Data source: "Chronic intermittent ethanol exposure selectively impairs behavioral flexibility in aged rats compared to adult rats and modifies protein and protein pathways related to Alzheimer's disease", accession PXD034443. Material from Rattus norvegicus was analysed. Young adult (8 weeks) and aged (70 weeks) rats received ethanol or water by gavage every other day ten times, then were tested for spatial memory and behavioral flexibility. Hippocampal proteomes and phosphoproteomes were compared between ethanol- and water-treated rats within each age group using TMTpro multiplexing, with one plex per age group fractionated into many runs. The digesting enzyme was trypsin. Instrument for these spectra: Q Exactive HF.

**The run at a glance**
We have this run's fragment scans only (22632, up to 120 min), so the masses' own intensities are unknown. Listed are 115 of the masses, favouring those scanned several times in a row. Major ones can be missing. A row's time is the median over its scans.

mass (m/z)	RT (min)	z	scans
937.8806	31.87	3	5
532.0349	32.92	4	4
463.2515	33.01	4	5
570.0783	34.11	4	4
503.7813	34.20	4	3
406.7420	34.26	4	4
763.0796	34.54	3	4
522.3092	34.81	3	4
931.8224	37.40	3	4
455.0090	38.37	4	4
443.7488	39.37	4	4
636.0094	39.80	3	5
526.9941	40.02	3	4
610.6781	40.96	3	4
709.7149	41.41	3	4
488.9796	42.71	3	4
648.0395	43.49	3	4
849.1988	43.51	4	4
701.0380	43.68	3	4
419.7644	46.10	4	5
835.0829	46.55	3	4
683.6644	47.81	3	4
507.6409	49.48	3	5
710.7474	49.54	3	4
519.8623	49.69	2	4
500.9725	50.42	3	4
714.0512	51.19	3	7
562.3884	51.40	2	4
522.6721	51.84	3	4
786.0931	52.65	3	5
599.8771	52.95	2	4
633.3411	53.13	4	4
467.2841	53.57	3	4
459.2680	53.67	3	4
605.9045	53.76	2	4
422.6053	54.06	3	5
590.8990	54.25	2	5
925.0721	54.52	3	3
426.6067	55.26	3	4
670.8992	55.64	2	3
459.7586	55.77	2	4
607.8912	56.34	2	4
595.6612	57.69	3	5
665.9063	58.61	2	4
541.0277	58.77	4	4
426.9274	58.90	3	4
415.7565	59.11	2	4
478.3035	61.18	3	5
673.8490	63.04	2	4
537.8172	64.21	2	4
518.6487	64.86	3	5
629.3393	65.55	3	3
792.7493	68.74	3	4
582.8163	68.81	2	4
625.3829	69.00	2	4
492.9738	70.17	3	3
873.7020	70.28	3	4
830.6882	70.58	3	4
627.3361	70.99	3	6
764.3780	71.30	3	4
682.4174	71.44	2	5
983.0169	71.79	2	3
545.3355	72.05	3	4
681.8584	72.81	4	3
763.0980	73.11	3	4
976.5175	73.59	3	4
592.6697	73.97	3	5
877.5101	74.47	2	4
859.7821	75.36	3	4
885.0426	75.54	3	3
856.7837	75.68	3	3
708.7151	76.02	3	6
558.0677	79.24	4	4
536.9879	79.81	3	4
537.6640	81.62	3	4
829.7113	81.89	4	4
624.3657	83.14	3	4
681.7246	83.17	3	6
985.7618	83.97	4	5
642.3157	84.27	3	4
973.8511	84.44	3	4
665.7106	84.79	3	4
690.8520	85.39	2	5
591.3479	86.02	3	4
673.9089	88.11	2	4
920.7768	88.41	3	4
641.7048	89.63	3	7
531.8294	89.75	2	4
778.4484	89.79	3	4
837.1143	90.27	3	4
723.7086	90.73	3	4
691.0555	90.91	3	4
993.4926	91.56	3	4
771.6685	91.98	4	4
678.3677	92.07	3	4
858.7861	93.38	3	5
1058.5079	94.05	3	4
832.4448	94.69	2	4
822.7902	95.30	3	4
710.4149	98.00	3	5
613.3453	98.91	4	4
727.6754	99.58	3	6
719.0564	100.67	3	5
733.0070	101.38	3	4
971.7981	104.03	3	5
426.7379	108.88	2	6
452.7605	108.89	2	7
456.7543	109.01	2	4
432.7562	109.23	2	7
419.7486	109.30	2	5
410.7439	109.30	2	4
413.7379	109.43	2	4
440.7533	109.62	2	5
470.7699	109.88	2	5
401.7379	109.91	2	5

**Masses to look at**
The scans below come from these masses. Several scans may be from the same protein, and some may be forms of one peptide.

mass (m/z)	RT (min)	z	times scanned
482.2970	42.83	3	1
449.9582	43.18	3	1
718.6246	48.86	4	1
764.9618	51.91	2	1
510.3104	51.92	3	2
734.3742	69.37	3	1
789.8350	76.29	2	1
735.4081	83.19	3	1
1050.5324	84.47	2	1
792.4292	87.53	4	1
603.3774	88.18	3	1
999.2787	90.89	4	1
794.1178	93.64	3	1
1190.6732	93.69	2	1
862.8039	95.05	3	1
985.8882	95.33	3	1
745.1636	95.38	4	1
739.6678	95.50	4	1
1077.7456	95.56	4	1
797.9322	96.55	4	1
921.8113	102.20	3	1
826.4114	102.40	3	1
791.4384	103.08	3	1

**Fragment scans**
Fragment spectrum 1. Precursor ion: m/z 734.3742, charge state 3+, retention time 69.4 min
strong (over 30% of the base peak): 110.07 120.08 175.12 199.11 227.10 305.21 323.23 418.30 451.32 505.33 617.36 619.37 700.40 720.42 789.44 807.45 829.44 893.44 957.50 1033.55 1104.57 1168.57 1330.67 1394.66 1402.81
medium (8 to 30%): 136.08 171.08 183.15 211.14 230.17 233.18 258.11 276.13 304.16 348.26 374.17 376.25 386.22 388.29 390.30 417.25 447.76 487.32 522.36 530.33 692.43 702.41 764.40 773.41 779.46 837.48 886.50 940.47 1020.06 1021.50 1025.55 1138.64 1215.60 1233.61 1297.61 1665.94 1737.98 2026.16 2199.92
Assignment: (tmtpro)-LSNTSPEFQEM(ox)SLLER (confidence 99%)
Protein: Phosphatidylinositol-3-phosphatase SAC1 (Sacm1l, Q9ES21)
What each peak is:
mz,ion
120.08,Imm-F
175.12,y1
199.11,internal PE-CO
227.10,internal PE
258.11,internal QE
276.13,internal FQ
304.16,y2
305.21,tag ion
374.17,internal PEF
390.30,a1
417.25,y3
418.30,b1
487.32,b2-H2O
505.33,b2
530.33,y4
617.36,y5
619.37,b3
692.43,a4
700.40,y6-CH4SO
702.41,b4-H2O
720.42,b4
764.40,y6
779.46,a5
789.44,b5-H2O
807.45,b5
829.44,y7-CH4SO
886.50,b6-H2O
893.44,y7
957.50,y8-CH4SO
1021.50,y8
1033.55,b7
1104.57,y9-CH4SO
1168.57,y9
1233.61,y10-CH4SO
1297.61,y10
1330.67,y11-CH4SO
1394.66,y11

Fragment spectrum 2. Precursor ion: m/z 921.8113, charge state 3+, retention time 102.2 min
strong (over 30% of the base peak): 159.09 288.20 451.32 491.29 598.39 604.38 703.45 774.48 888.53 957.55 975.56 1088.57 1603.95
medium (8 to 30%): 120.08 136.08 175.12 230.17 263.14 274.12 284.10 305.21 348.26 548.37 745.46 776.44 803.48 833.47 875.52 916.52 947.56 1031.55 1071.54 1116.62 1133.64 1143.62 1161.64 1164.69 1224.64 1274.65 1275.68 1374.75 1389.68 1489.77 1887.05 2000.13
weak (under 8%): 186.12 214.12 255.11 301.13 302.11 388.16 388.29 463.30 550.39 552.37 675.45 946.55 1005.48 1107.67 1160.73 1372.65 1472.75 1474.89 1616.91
Assignment: (tmtpro)-WLVANSWNVDWGDNGFFK(tmtpro) (confidence 99%)
Protein: Cathepsin B (Ctsb, P00787)
What each peak is:
mz,ion
120.08,Imm-F
159.09,Imm-W
186.12,internal NV-CO
214.12,internal NV
274.12,internal SW
301.13,internal WN
302.11,internal DW
305.21,tag ion
388.16,internal NSW
451.32,y1
463.30,a1
491.29,b1
598.39,y2
604.38,b2
675.45,a3
703.45,b3
745.46,y3
774.48,b4
888.53,b5
916.52,y5
947.56,a6
957.55,b6-H2O
975.56,b6
1031.55,y6
1071.54,y7-NH3
1088.57,y7
1133.64,a7
1143.62,b7-H2O
1161.64,b7
1274.65,y8
1275.68,b8
1372.65,y9-NH3
1374.75,b9
1389.68,y9
1472.75,b10-NH3
1489.77,b10

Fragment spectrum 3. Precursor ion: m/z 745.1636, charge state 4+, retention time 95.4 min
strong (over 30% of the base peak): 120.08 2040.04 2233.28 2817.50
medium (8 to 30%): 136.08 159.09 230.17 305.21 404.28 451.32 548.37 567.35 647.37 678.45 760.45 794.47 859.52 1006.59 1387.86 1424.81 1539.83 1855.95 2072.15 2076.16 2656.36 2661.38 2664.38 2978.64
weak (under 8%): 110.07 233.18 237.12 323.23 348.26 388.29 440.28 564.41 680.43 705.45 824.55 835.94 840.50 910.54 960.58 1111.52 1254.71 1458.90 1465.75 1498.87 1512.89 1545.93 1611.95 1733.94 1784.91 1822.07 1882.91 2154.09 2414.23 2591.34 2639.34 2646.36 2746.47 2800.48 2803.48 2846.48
Assignment: (tmtpro)-SK(tmtpro)PYLTVDQMMDFINLK(tmtpro) with a sodium ion in place of a proton (+21.982 Da) (unlocalised) (confidence 40%)
Protein: 1-phosphatidylinositol 4,5-bisphosphate phosphodiesterase beta-1 (Plcb1, P10687), if the peptide is right
What each peak is:
mz,ion
120.08,Imm-F
136.08,Imm-Y
305.21,tag ion
451.32,y1
564.41,y2
678.45,y3
824.55,b2
1465.75,y9
1512.89,b8
2040.04,b12
2154.09,y15
2414.23,b15

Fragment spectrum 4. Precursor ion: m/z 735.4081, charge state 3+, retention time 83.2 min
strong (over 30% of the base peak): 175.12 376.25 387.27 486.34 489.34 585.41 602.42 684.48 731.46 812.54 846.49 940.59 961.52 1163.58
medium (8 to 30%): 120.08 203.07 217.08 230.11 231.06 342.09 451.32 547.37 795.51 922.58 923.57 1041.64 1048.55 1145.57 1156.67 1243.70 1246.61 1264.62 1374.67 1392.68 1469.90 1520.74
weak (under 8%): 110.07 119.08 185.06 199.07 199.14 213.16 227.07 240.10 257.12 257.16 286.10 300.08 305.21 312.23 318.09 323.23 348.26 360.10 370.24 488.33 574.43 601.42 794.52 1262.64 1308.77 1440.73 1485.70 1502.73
Assignment: (tmtpro)-ALLEDDSDTQQVVVLVR (confidence 99%)
Protein: Protocadherin gamma-C5 (Pcdhgc5, C6JUM5)
What each peak is:
mz,ion
175.12,y1
185.06,internal DS-H2O
199.07,internal DT-H2O
199.14,internal VV
203.07,internal DS
213.16,internal VL
217.08,internal DT
230.11,internal TQ
231.06,internal DD
257.12,internal QQ
257.16,y2-NH3
300.08,internal DDS-H2O
305.21,tag ion
312.23,internal VVL
318.09,internal DDS
342.09,internal EDD-H2O
348.26,a1
360.10,internal EDD
370.24,y3-NH3
376.25,b1
387.27,y3
486.34,y4
489.34,b2
574.43,a3
585.41,y5
602.42,b3
684.48,y6
731.46,b4
795.51,y7-NH3
812.54,y7
846.49,b5
923.57,y8-NH3
940.59,y8
961.52,b6
1041.64,y9
1048.55,b7
1145.57,b8-H2O
1156.67,y10
1163.58,b8
1243.70,y11
1246.61,b9-H2O
1264.62,b9
1374.67,b10-H2O
1392.68,b10
1502.73,b11-H2O
1520.74,b11

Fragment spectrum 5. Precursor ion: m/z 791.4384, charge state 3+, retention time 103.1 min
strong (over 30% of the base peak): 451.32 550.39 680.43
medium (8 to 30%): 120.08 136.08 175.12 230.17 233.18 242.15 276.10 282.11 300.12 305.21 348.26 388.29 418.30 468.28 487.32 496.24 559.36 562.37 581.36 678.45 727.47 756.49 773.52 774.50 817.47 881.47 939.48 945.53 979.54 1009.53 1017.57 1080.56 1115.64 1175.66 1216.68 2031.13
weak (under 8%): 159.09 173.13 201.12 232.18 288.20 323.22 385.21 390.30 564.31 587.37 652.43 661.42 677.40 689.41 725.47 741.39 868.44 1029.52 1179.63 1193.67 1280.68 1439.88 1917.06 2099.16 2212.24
Assignment: (tmtpro)-YLVPSDITVAQFM(ox)WIIR (confidence 99%)
Protein: Gamma-aminobutyric acid receptor-associated protein-like 2 (Gabarapl2, P60522)
What each peak is:
mz,ion
120.08,Imm-F
136.08,Imm-Y
159.09,Imm-W
175.12,y1
282.11,internal PSD-H2O
288.20,y2
300.12,internal PSD
305.21,tag ion
468.28,b1
581.36,b2
587.37,y4
652.43,a3
680.43,b3
817.47,y6-CH4SO
881.47,y6
945.53,y7-CH4SO
979.54,b6
1009.53,y7
1080.56,y8
1115.64,y9-CH4SO
1175.66,b8-H2O
1179.63,y9
1193.67,b8
1216.68,y10-CH4SO
1280.68,y10

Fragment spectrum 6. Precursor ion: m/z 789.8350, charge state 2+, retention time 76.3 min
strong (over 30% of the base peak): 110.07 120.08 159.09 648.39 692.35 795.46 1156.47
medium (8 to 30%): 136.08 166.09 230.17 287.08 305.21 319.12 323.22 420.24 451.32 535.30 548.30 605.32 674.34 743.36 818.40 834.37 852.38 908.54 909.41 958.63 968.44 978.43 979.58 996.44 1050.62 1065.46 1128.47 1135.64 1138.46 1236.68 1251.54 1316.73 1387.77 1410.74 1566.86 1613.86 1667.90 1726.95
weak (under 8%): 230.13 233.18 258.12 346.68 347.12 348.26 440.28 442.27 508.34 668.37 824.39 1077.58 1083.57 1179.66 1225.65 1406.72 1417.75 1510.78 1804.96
Assignment: (tmtpro)-DQGSC(cam)GSC(cam)WAF (confidence 99%)
Protein: Cathepsin B (Ctsb, P00787)
What each peak is:
mz,ion
120.08,Imm-F
159.09,Imm-W
166.09,y1
305.21,tag ion
420.24,b1
548.30,b2
605.32,b3
674.34,b4-H2O
692.35,b4
824.39,a5
834.37,b5-H2O
852.38,b5
909.41,b6
968.44,a7
978.43,b7-H2O
996.44,b7
1128.47,a8
1138.46,b8-H2O
1156.47,b8

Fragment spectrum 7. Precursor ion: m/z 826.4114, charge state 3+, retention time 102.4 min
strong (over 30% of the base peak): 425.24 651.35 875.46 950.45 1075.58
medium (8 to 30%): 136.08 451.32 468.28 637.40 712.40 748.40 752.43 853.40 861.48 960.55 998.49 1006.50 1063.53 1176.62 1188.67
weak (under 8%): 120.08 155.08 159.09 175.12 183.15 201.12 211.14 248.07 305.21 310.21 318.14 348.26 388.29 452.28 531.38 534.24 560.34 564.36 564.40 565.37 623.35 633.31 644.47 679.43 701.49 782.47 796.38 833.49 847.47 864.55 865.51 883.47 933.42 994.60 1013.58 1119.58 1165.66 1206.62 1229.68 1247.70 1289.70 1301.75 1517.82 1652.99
Assignment: (tmtpro)-YPFYMLSC(cam)IDMDWK(tmtpro) (confidence 99%)
Protein: Very-long-chain (3R)-3-hydroxyacyl-CoA dehydratase (Hacd3, A6J5D7)
What each peak is:
mz,ion
120.08,Imm-F
136.08,Imm-Y
159.09,Imm-W
305.21,tag ion
451.32,y1
468.28,b1
637.40,y2
712.40,b3
752.43,y3
847.47,a4
875.46,b4
883.47,y4
998.49,y5
1006.50,b5
1119.58,b6
1206.62,b7

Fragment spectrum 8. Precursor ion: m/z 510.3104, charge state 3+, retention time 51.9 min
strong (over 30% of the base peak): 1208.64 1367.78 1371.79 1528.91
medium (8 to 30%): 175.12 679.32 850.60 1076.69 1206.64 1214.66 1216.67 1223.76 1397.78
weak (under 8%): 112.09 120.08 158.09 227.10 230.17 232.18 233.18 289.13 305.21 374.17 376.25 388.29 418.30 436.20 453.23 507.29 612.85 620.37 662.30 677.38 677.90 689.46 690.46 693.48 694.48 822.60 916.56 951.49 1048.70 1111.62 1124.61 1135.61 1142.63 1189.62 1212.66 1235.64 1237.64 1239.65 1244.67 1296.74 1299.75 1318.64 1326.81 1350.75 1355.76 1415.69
Assignment: (tmtpro)-LK(tmtpro)PEFMR (confidence 90%)
Protein: 1-phosphatidylinositol 4,5-bisphosphate phosphodiesterase beta-1 (Plcb1, P10687) (or a close relative)
What each peak is:
mz,ion
112.09,Imm-R-NH3
120.08,Imm-F
158.09,y1-NH3
175.12,y1
289.13,y2-NH3
305.21,tag ion
418.30,b1
436.20,y3-NH3
453.23,y3
662.30,y5-NH3
677.90,b6++
679.32,y5
822.60,a2
850.60,b2
1048.70,a4
1076.69,b4
1111.62,y6
1223.76,b5
1528.91,p

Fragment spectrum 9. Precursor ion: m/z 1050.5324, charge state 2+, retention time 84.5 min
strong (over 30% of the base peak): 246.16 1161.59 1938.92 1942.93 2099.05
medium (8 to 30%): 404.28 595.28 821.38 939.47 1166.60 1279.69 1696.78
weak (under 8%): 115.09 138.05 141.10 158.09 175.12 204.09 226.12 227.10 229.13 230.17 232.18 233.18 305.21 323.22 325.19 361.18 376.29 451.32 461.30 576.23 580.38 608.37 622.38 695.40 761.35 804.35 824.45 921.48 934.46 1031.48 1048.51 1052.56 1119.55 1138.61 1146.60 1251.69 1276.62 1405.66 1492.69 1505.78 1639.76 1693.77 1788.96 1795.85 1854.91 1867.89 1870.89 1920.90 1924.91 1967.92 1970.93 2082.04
Assignment: (tmtpro)-VGFSEDINLPESFDAR (confidence 99%)
Protein: Cathepsin B (Ctsb, P00787)
What each peak is:
mz,ion
158.09,y1-NH3
175.12,y1
227.10,internal PE
229.13,y2-NH3
246.16,y2
305.21,tag ion
325.19,internal NLP
361.18,y3
376.29,a1
404.28,b1
461.30,b2
576.23,internal PESFD
580.38,a3
595.28,y5
608.37,b3
695.40,b4
804.35,y7-NH3
821.38,y7
824.45,b5
934.46,y8
939.47,b6
1031.48,y9-NH3
1048.51,y9
1052.56,b7
1138.61,a8
1161.59,y10
1166.60,b8
1251.69,a9
1276.62,y11
1279.69,b9
1405.66,y12
1492.69,y13
1505.78,b11
1639.76,y14
1696.78,y15
1854.91,b14

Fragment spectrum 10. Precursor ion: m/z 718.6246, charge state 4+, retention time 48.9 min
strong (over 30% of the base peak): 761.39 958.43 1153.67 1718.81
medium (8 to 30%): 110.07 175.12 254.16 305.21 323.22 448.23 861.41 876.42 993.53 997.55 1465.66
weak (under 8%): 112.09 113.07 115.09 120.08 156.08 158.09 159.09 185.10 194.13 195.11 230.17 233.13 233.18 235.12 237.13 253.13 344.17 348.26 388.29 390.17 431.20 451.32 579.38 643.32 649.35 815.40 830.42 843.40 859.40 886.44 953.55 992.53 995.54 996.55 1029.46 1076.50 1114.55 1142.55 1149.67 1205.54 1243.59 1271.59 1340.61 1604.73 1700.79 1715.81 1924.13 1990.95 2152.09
Assignment: unidentified

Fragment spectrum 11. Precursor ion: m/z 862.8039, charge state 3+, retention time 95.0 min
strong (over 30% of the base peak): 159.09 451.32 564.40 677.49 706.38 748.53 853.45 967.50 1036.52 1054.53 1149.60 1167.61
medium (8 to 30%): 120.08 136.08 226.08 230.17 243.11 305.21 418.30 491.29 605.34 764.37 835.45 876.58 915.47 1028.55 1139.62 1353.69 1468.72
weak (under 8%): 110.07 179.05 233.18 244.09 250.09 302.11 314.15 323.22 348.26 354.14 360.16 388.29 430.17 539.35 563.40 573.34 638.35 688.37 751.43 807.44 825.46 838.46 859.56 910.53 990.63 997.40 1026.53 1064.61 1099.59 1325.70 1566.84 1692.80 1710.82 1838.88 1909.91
Assignment: (tmtpro)-WNTFNSLWDQNQAILK(tmtpro) (confidence 99%)
Protein: endothelin-converting enzyme 1 (Ece2, A0A8I6ATJ1)
What each peak is:
mz,ion
120.08,Imm-F
159.09,Imm-W
243.11,internal QN
244.09,internal DQ
302.11,internal WD
305.21,tag ion
314.15,internal NQA
430.17,internal WDQ
451.32,y1
491.29,b1
564.40,y2
605.34,b2
677.49,y3
688.37,b3-H2O
706.38,b3
748.53,y4
825.46,a4
835.45,b4-H2O
853.45,b4
859.56,y5-NH3
876.58,y5
967.50,b5
990.63,y6
1026.53,a6
1036.52,b6-H2O
1054.53,b6
1139.62,a7
1149.60,b7-H2O
1167.61,b7
1325.70,a8
1353.69,b8
1468.72,b9
1692.80,b11-H2O
1710.82,b11
1838.88,b12
1909.91,b13

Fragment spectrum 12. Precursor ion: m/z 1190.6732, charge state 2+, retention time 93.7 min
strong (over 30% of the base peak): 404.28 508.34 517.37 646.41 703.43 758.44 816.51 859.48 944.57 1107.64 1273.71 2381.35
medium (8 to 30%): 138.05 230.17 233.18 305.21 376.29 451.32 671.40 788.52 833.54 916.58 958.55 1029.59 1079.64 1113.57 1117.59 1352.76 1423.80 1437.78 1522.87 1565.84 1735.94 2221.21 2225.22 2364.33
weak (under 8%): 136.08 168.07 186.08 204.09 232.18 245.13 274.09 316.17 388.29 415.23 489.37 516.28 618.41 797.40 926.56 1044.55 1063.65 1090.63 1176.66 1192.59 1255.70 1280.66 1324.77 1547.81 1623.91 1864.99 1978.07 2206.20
Assignment: (tmtpro)-VLEGLQYPFAVTSYGK(tmtpro) (confidence 99%)
Protein: Nidogen 1 (Nid1, F1LM84)
What each peak is:
mz,ion
136.08,Imm-Y
245.13,internal PF
305.21,tag ion
316.17,internal PFA
376.29,a1
404.28,b1
415.23,internal PFAV
451.32,y1
489.37,a2
508.34,y2
516.28,internal PFAVT
517.37,b2
618.41,a3
646.41,b3
671.40,y3
703.43,b4
758.44,y4
788.52,a5
816.51,b5
859.48,y5
916.58,a6
926.56,b6-H2O
944.57,b6
958.55,y6
1029.59,y7
1079.64,a7
1107.64,b7
1176.66,y8
1255.70,y9-H2O
1273.71,y9
1547.81,y11-NH3

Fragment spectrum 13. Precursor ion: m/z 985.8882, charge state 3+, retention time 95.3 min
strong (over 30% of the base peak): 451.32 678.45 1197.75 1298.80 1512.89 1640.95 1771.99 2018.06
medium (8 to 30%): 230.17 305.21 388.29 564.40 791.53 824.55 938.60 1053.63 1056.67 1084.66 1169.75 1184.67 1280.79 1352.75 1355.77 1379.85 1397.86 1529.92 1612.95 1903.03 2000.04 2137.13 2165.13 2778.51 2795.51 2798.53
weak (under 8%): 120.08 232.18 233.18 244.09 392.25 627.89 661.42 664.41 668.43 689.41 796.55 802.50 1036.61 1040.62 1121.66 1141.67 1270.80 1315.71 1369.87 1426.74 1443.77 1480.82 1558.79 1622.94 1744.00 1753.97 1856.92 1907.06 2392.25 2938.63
Assignment: (tmtpro)-SK(tmtpro)PYLTVDQMMDFINLK(tmtpro) (confidence 99%)
Protein: 1-phosphatidylinositol 4,5-bisphosphate phosphodiesterase beta-1 (Plcb1, P10687)
What each peak is:
mz,ion
120.08,Imm-F
244.09,internal DQ
305.21,tag ion
392.25,b1
451.32,y1
564.40,y2
661.42,y3-NH3
678.45,y3
791.53,y4
796.55,a2
824.55,b2
938.60,y5
1036.61,y6-NH3
1053.63,y6
1056.67,a4
1084.66,b4
1169.75,a5
1184.67,y7
1197.75,b5
1270.80,a6
1280.79,b6-H2O
1298.80,b6
1315.71,y8
1369.87,a7
1379.85,b7-H2O
1397.86,b7
1426.74,y9-NH3
1443.77,y9
1512.89,b8
1558.79,y10
1612.95,a9
1622.94,b9-H2O
1640.95,b9
1744.00,a10
1753.97,b10-H2O
1771.99,b10
1903.03,b11
2000.04,b12-H2O
2018.06,b12
2137.13,a13
2165.13,b13
2392.25,b15

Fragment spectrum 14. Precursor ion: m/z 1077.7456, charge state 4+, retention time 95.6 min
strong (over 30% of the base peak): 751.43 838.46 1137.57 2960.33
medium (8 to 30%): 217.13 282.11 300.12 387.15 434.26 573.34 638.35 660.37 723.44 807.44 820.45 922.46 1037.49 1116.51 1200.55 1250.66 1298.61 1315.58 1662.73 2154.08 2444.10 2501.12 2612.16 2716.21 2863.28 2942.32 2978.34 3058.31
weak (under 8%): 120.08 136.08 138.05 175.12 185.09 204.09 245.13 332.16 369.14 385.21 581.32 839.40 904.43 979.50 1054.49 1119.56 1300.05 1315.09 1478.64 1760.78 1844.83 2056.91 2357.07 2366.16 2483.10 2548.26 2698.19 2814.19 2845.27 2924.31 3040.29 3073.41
Assignment: (tmtpro)-EFGISPSDIPFSQGSGSRPDLS(ph)PSYDYDDFSPSITR (confidence 98%)
Protein: Kinesin-like protein (rCG_44775, A6I5I0)
What each peak is:
mz,ion
120.08,Imm-F
136.08,Imm-Y
175.12,y1
185.09,internal SP
217.13,internal PF-CO
245.13,internal PF
282.11,internal PSD-H2O
300.12,internal PSD
332.16,internal PFS
385.21,internal ISPS
387.15,internal SPSD
434.26,b1
573.34,y5
581.32,b2
638.35,b3
660.37,y6
723.44,a4
751.43,b4
807.44,y7
820.45,b5-H2O
838.46,b5
922.46,y8
1037.49,y9
1119.56,b8-H2O
1137.57,b8
1200.55,y10
1250.66,b9
1300.05,y23++
1315.58,y11
1478.64,y12
1662.73,y14
1844.83,y16-H3PO4
2056.91,y18-H3PO4
2154.08,b18
2357.07,y21-H3PO4
2366.16,b20
2444.10,y22-H3PO4
2501.12,y23-H3PO4
2548.26,b22-H3PO4
2716.21,y25-H3PO4
2814.19,y25
2863.28,y26-H3PO4
2960.33,y27-H3PO4
3040.29,y27-H2O
3058.31,y27
3073.41,y28-H3PO4

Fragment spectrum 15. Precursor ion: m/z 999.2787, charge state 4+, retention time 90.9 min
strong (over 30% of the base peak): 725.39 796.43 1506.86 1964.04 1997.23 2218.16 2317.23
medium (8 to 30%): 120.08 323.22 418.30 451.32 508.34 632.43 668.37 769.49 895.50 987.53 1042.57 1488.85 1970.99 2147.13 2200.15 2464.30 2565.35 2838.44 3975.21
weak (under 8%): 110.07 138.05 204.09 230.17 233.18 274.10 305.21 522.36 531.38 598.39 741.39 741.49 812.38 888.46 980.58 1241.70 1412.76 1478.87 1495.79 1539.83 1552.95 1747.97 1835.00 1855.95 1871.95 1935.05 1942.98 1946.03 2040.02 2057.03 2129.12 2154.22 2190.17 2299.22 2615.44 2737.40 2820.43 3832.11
Assignment: (tmtpro)-IC(cam)YFVSK(tmtpro)PGSSEPSAVFTGDTLFVAGC(cam)GK(tmtpro) (confidence 99%)
Protein: Hydroxyacylglutathione hydrolase, mitochondrial (Hagh, O35952)
What each peak is:
mz,ion
120.08,Imm-F
274.10,internal TGD
305.21,tag ion
418.30,b1
451.32,y1
508.34,y2
668.37,y3
725.39,y4
741.39,b3
796.43,y5
888.46,b4
895.50,y6
987.53,b5
1042.57,y7
1478.87,a7
1488.85,b7-H2O
1506.86,b7
1747.97,b10
1835.00,b11
1946.03,b12-H2O
1964.04,b12

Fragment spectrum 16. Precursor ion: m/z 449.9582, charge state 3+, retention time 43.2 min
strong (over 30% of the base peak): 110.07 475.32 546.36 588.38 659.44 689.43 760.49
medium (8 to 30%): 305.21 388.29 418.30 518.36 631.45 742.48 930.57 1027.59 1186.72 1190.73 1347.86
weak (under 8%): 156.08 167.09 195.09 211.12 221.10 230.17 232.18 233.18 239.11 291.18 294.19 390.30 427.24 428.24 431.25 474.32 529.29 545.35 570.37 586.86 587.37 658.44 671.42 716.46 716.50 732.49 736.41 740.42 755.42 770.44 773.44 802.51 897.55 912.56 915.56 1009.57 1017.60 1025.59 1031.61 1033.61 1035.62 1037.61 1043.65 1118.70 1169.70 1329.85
Assignment: (tmtpro)-IGALTHK(tmtpro) (confidence 99%)
Protein: Hydroxyacylglutathione hydrolase, mitochondrial (Hagh, O35952)
What each peak is:
mz,ion
110.07,Imm-H
211.12,internal TH-CO
221.10,internal TH-H2O
239.11,internal TH
305.21,tag ion
390.30,a1
418.30,b1
475.32,b2
518.36,a3
546.36,b3
570.37,y2-H2O
588.38,y2
631.45,a4
659.44,b4
671.42,y3-H2O
689.43,y3
732.49,a5
742.48,b5-H2O
760.49,b5
802.51,y4
897.55,b6
912.56,y6-H2O
930.57,y6
1347.86,p

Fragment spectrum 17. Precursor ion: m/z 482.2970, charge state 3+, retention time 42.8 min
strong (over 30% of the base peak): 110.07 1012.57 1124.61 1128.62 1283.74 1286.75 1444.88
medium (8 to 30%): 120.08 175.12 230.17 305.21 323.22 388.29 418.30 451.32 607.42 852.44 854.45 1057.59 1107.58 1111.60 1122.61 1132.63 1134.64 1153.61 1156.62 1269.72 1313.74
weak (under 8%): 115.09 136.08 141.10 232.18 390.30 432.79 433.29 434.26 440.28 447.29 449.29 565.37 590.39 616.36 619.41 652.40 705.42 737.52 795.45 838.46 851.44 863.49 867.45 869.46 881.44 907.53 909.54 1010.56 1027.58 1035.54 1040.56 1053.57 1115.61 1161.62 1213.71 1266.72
Assignment: (tmtpro)-LFSADRK(tmtpro) (confidence 90%)
Protein: 1-phosphatidylinositol 4,5-bisphosphate phosphodiesterase beta-1 (Plcb1, P10687)
What each peak is:
mz,ion
120.08,Imm-F
305.21,tag ion
390.30,a1
418.30,b1
451.32,y1
565.37,b2
590.39,y2-NH3
607.42,y2
652.40,b3
705.42,b4-H2O
838.46,b5
863.49,y5-NH3
1010.56,y6-NH3
1027.58,y6
1444.88,p

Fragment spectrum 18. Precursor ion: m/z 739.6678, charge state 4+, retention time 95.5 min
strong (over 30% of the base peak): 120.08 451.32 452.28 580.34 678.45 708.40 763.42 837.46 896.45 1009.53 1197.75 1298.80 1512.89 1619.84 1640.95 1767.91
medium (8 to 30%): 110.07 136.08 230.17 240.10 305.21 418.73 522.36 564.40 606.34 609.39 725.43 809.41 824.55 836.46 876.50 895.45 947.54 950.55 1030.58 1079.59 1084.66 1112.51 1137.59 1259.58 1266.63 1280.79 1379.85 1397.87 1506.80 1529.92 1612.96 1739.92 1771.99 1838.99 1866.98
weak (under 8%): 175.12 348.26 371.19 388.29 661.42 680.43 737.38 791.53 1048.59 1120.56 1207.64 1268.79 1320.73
Same neutral mass as scan 13, in a different charge state and at about the same time. Recurring here: that scan's b7, b8, b9, b10, y1, y2, y3 and y4.
Assignment: (tmtpro)-SK(tmtpro)PYLTVDQMMDFINLK(tmtpro) (confidence 99%)
Protein: 1-phosphatidylinositol 4,5-bisphosphate phosphodiesterase beta-1 (Plcb1, P10687)
What each peak is:
mz,ion
120.08,Imm-F
136.08,Imm-Y
305.21,tag ion
451.32,y1
564.40,y2
661.42,y3-NH3
678.45,y3
791.53,y4
824.55,b2
1009.53,b12++
1084.66,b4
1197.75,b5
1280.79,b6-H2O
1298.80,b6
1379.85,b7-H2O
1397.87,b7
1512.89,b8
1612.96,a9
1640.95,b9
1771.99,b10
Probable second peptide in the scan: (tmtpro)-FQQQLEQLSAMGFLNR, 3+, precursor 738.73. Ions: y1 175.12, b2 580.34, y5 606.34, b3 708.40, y6 737.38, b4 836.46, y8 895.45

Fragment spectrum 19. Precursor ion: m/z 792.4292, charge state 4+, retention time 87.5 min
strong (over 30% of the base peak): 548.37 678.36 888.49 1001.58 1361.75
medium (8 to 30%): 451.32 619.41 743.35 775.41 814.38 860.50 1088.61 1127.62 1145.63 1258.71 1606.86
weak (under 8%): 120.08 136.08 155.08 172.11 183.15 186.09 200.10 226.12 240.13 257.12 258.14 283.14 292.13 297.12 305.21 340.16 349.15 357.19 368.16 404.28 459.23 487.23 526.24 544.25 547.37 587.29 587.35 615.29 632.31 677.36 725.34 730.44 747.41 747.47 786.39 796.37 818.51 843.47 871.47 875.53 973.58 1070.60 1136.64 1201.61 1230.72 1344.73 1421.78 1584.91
Assignment: (tmtpro)-VC(cam)NPIISGLYQGAGAPGAGGFGAQAPK(tmtpro) (confidence 99%)
Protein: Heat shock 70 kDa protein 1B (Hspa1b, P0DMW1)
What each peak is:
mz,ion
120.08,Imm-F
136.08,Imm-Y
155.08,internal PG
172.11,internal AQ-CO
186.09,internal QG
200.10,internal AQ
226.12,internal GAP
240.13,internal ISG-H2O
257.12,internal QGA
258.14,internal ISG
283.14,internal GAPG
292.13,internal YQ
305.21,tag ion
340.16,internal PGAGG
349.15,internal YQG
404.28,b1
451.32,y1
487.23,internal PGAGGF
548.37,y2
619.41,y3
678.36,b3
730.44,y4-NH3
747.41,a4
747.47,y4
775.41,b4
818.51,y5
860.50,a5
871.47,b5-NH3
875.53,y6
888.49,b5
973.58,a6
1001.58,b6
1070.60,b7-H2O
1088.61,b7
1127.62,b8-H2O
1136.64,y9
1145.63,b8
1230.72,a9
1258.71,b9
1344.73,y12-NH3
1361.75,y12
1421.78,b10
1606.86,b12

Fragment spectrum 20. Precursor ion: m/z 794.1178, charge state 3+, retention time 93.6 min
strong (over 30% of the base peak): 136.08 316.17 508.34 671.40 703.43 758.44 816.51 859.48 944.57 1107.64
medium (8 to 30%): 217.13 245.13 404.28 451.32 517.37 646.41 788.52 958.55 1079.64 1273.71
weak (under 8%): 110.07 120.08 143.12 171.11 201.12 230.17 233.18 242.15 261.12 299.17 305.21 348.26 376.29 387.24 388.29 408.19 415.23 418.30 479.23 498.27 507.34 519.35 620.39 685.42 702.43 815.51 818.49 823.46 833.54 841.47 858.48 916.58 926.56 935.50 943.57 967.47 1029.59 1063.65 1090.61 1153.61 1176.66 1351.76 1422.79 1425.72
The same neutral mass as scan 12, in a different charge state and at about the same time. The peaks in common include that scan's y2, y3, y4, y5, y6, y7, y8 and y9.
Assignment: (tmtpro)-VLEGLQYPFAVTSYGK(tmtpro) (confidence 99%)
Protein: Nidogen 1 (Nid1, F1LM84)
What each peak is:
mz,ion
120.08,Imm-F
136.08,Imm-Y
143.12,internal GL-CO
171.11,internal GL
201.12,internal VT
217.13,internal PF-CO
242.15,internal LQ
245.13,internal PF
261.12,internal YP
299.17,internal GLQ
305.21,tag ion
316.17,internal PFA
376.29,a1
404.28,b1
408.19,internal YPF
415.23,internal PFAV
451.32,y1
479.23,internal YPFA
508.34,y2
517.37,b2
646.41,b3
671.40,y3
685.42,b4-H2O
703.43,b4
758.44,y4
788.52,a5
816.51,b5
841.47,y5-H2O
859.48,y5
916.58,a6
926.56,b6-H2O
944.57,b6
958.55,y6
1029.59,y7
1079.64,a7
1090.61,b7-NH3
1107.64,b7
1176.66,y8
1273.71,y9
1351.76,b9
1422.79,b10

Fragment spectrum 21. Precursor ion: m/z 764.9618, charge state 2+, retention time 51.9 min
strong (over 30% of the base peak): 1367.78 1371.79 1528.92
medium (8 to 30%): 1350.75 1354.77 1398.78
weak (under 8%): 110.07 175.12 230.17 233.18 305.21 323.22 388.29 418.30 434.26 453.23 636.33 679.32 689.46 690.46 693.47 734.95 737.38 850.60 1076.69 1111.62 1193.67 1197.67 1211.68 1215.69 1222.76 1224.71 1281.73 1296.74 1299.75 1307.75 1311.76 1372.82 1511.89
Same neutral mass as scan 8, in a different charge state and at about the same time. The peaks in common include scan 8's b1, b2, b4, y1, y3, y5 and y6.
Assignment: (tmtpro)-LK(tmtpro)PEFMR (confidence 90%)
Protein: 1-phosphatidylinositol 4,5-bisphosphate phosphodiesterase beta-1 (Plcb1, P10687) (or a close relative)
What each peak is:
mz,ion
175.12,y1
305.21,tag ion
418.30,b1
453.23,y3
679.32,y5
850.60,b2
1076.69,b4
1111.62,y6
1528.92,p

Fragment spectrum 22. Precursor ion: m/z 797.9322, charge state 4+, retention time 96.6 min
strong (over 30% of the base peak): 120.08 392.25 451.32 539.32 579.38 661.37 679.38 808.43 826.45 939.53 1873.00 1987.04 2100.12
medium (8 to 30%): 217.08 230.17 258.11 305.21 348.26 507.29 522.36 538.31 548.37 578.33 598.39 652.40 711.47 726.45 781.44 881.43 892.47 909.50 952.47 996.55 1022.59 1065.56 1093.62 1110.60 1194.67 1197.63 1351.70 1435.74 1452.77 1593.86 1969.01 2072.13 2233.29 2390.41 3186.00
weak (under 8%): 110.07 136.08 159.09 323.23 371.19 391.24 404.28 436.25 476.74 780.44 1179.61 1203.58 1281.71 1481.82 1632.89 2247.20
Assignment: (tmtpro)-VFLNNLC(cam)PRPEIDNIFSEFGAK(tmtpro) (confidence 90%)
Protein: 1-phosphatidylinositol 4,5-bisphosphate phosphodiesterase beta-1 (Plcb1, P10687)
What each peak is:
mz,ion
120.08,Imm-F
305.21,tag ion
404.28,b1
451.32,y1
522.36,y2
579.38,y3
726.45,y4
1873.00,b13
1969.01,b14-H2O
1987.04,b14
2072.13,a15
2100.12,b15
2247.20,b16

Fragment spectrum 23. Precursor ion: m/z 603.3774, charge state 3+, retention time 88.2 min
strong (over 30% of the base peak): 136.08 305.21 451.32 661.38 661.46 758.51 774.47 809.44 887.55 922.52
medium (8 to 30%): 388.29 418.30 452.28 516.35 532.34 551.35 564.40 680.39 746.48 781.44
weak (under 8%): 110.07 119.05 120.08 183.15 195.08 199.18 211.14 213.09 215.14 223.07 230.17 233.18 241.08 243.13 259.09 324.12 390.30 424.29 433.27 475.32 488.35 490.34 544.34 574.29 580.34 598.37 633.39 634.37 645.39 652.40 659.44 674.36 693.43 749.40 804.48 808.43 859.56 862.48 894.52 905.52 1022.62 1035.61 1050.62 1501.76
Assignment: (tmtpro)-LNEILYPPLK(tmtpro) (confidence 99%)
Protein: 1-phosphatidylinositol 4,5-bisphosphate phosphodiesterase beta-1 (Plcb1, P10687)
What each peak is:
mz,ion
136.08,Imm-Y
183.15,internal PL-CO
211.14,internal PL
215.14,internal EI-CO
243.13,internal EI
305.21,tag ion
390.30,a1
418.30,b1
451.32,y1
532.34,b2
564.40,y2
633.39,a3
661.38,b3
661.46,y3
746.48,a4
758.51,y4
774.47,b4
859.56,a5
887.55,b5
1022.62,a6
1050.62,b6

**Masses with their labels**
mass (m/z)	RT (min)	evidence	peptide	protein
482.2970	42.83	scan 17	(tmtpro)-LFSADRK(tmtpro)	Plcb1
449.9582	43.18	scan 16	(tmtpro)-IGALTHK(tmtpro)	Hagh
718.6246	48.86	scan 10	unlabelled	-
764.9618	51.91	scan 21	(tmtpro)-LK(tmtpro)PEFMR	Plcb1 (or a close relative)
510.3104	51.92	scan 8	(tmtpro)-LK(tmtpro)PEFMR	Plcb1 (or a close relative)
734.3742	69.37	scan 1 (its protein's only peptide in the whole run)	(tmtpro)-LSNTSPEFQEM(ox)SLLER	Sacm1l (rests on one peptide)
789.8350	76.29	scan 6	(tmtpro)-DQGSC(cam)GSC(cam)WAF	Ctsb
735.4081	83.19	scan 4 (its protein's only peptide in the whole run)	(tmtpro)-ALLEDDSDTQQVVVLVR	Pcdhgc5 (rests on one peptide)
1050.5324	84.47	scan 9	(tmtpro)-VGFSEDINLPESFDAR	Ctsb
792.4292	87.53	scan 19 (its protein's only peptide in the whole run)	(tmtpro)-VC(cam)NPIISGLYQGAGAPGAGGFGAQAPK(tmtpro)	Hspa1b (rests on one peptide)
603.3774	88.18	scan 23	(tmtpro)-LNEILYPPLK(tmtpro)	Plcb1
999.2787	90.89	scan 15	(tmtpro)-IC(cam)YFVSK(tmtpro)PGSSEPSAVFTGDTLFVAGC(cam)GK(tmtpro)	Hagh
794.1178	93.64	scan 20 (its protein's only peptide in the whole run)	(tmtpro)-VLEGLQYPFAVTSYGK(tmtpro)	Nid1 (rests on one peptide)
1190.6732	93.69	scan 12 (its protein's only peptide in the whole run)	(tmtpro)-VLEGLQYPFAVTSYGK(tmtpro)	Nid1 (rests on one peptide)
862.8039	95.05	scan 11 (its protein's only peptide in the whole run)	(tmtpro)-WNTFNSLWDQNQAILK(tmtpro)	Ece2 (rests on one peptide)
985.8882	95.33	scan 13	(tmtpro)-SK(tmtpro)PYLTVDQMMDFINLK(tmtpro)	Plcb1
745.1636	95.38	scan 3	(tmtpro)-SK(tmtpro)PYLTVDQMMDFINLK(tmtpro) + a sodium ion in place of a proton (+21.982 Da) (site open) (only a guess)	Plcb1, if the peptide is right
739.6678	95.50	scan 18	(tmtpro)-SK(tmtpro)PYLTVDQMMDFINLK(tmtpro)	Plcb1
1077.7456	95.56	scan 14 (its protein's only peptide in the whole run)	(tmtpro)-EFGISPSDIPFSQGSGSRPDLS(ph)PSYDYDDFSPSITR	Kinesin-like protein (A6I5I0) (rests on one peptide)
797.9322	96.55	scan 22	(tmtpro)-VFLNNLC(cam)PRPEIDNIFSEFGAK(tmtpro)	Plcb1
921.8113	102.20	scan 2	(tmtpro)-WLVANSWNVDWGDNGFFK(tmtpro)	Ctsb
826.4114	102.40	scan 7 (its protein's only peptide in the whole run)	(tmtpro)-YPFYMLSC(cam)IDMDWK(tmtpro)	Hacd3 (rests on one peptide)
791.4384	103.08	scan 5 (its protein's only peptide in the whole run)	(tmtpro)-YLVPSDITVAQFM(ox)WIIR	Gabarapl2 (rests on one peptide)

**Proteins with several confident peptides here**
- Scans 2, 6 and 9: 3 peptides of Cathepsin B (Ctsb, P00787). These scans cover residues 72-87, 101-111 and 294-311 of its 339 residues.
- Scans 8, 13, 17, 18, 21, 22 and 23: 5 peptides of 1-phosphatidylinositol 4,5-bisphosphate phosphodiesterase beta-1 (Plcb1, P10687). These scans cover residues 177-183, 214-252, 258-267 and 650-656 of its 1216 residues. 1 of the peptides could also come from a close relative. Scan 3 may belong here too.
- Scans 15 and 16: 2 peptides of Hydroxyacylglutathione hydrolase, mitochondrial (Hagh, O35952). These scans cover residues 131-137 and 164-192 of its 309 residues.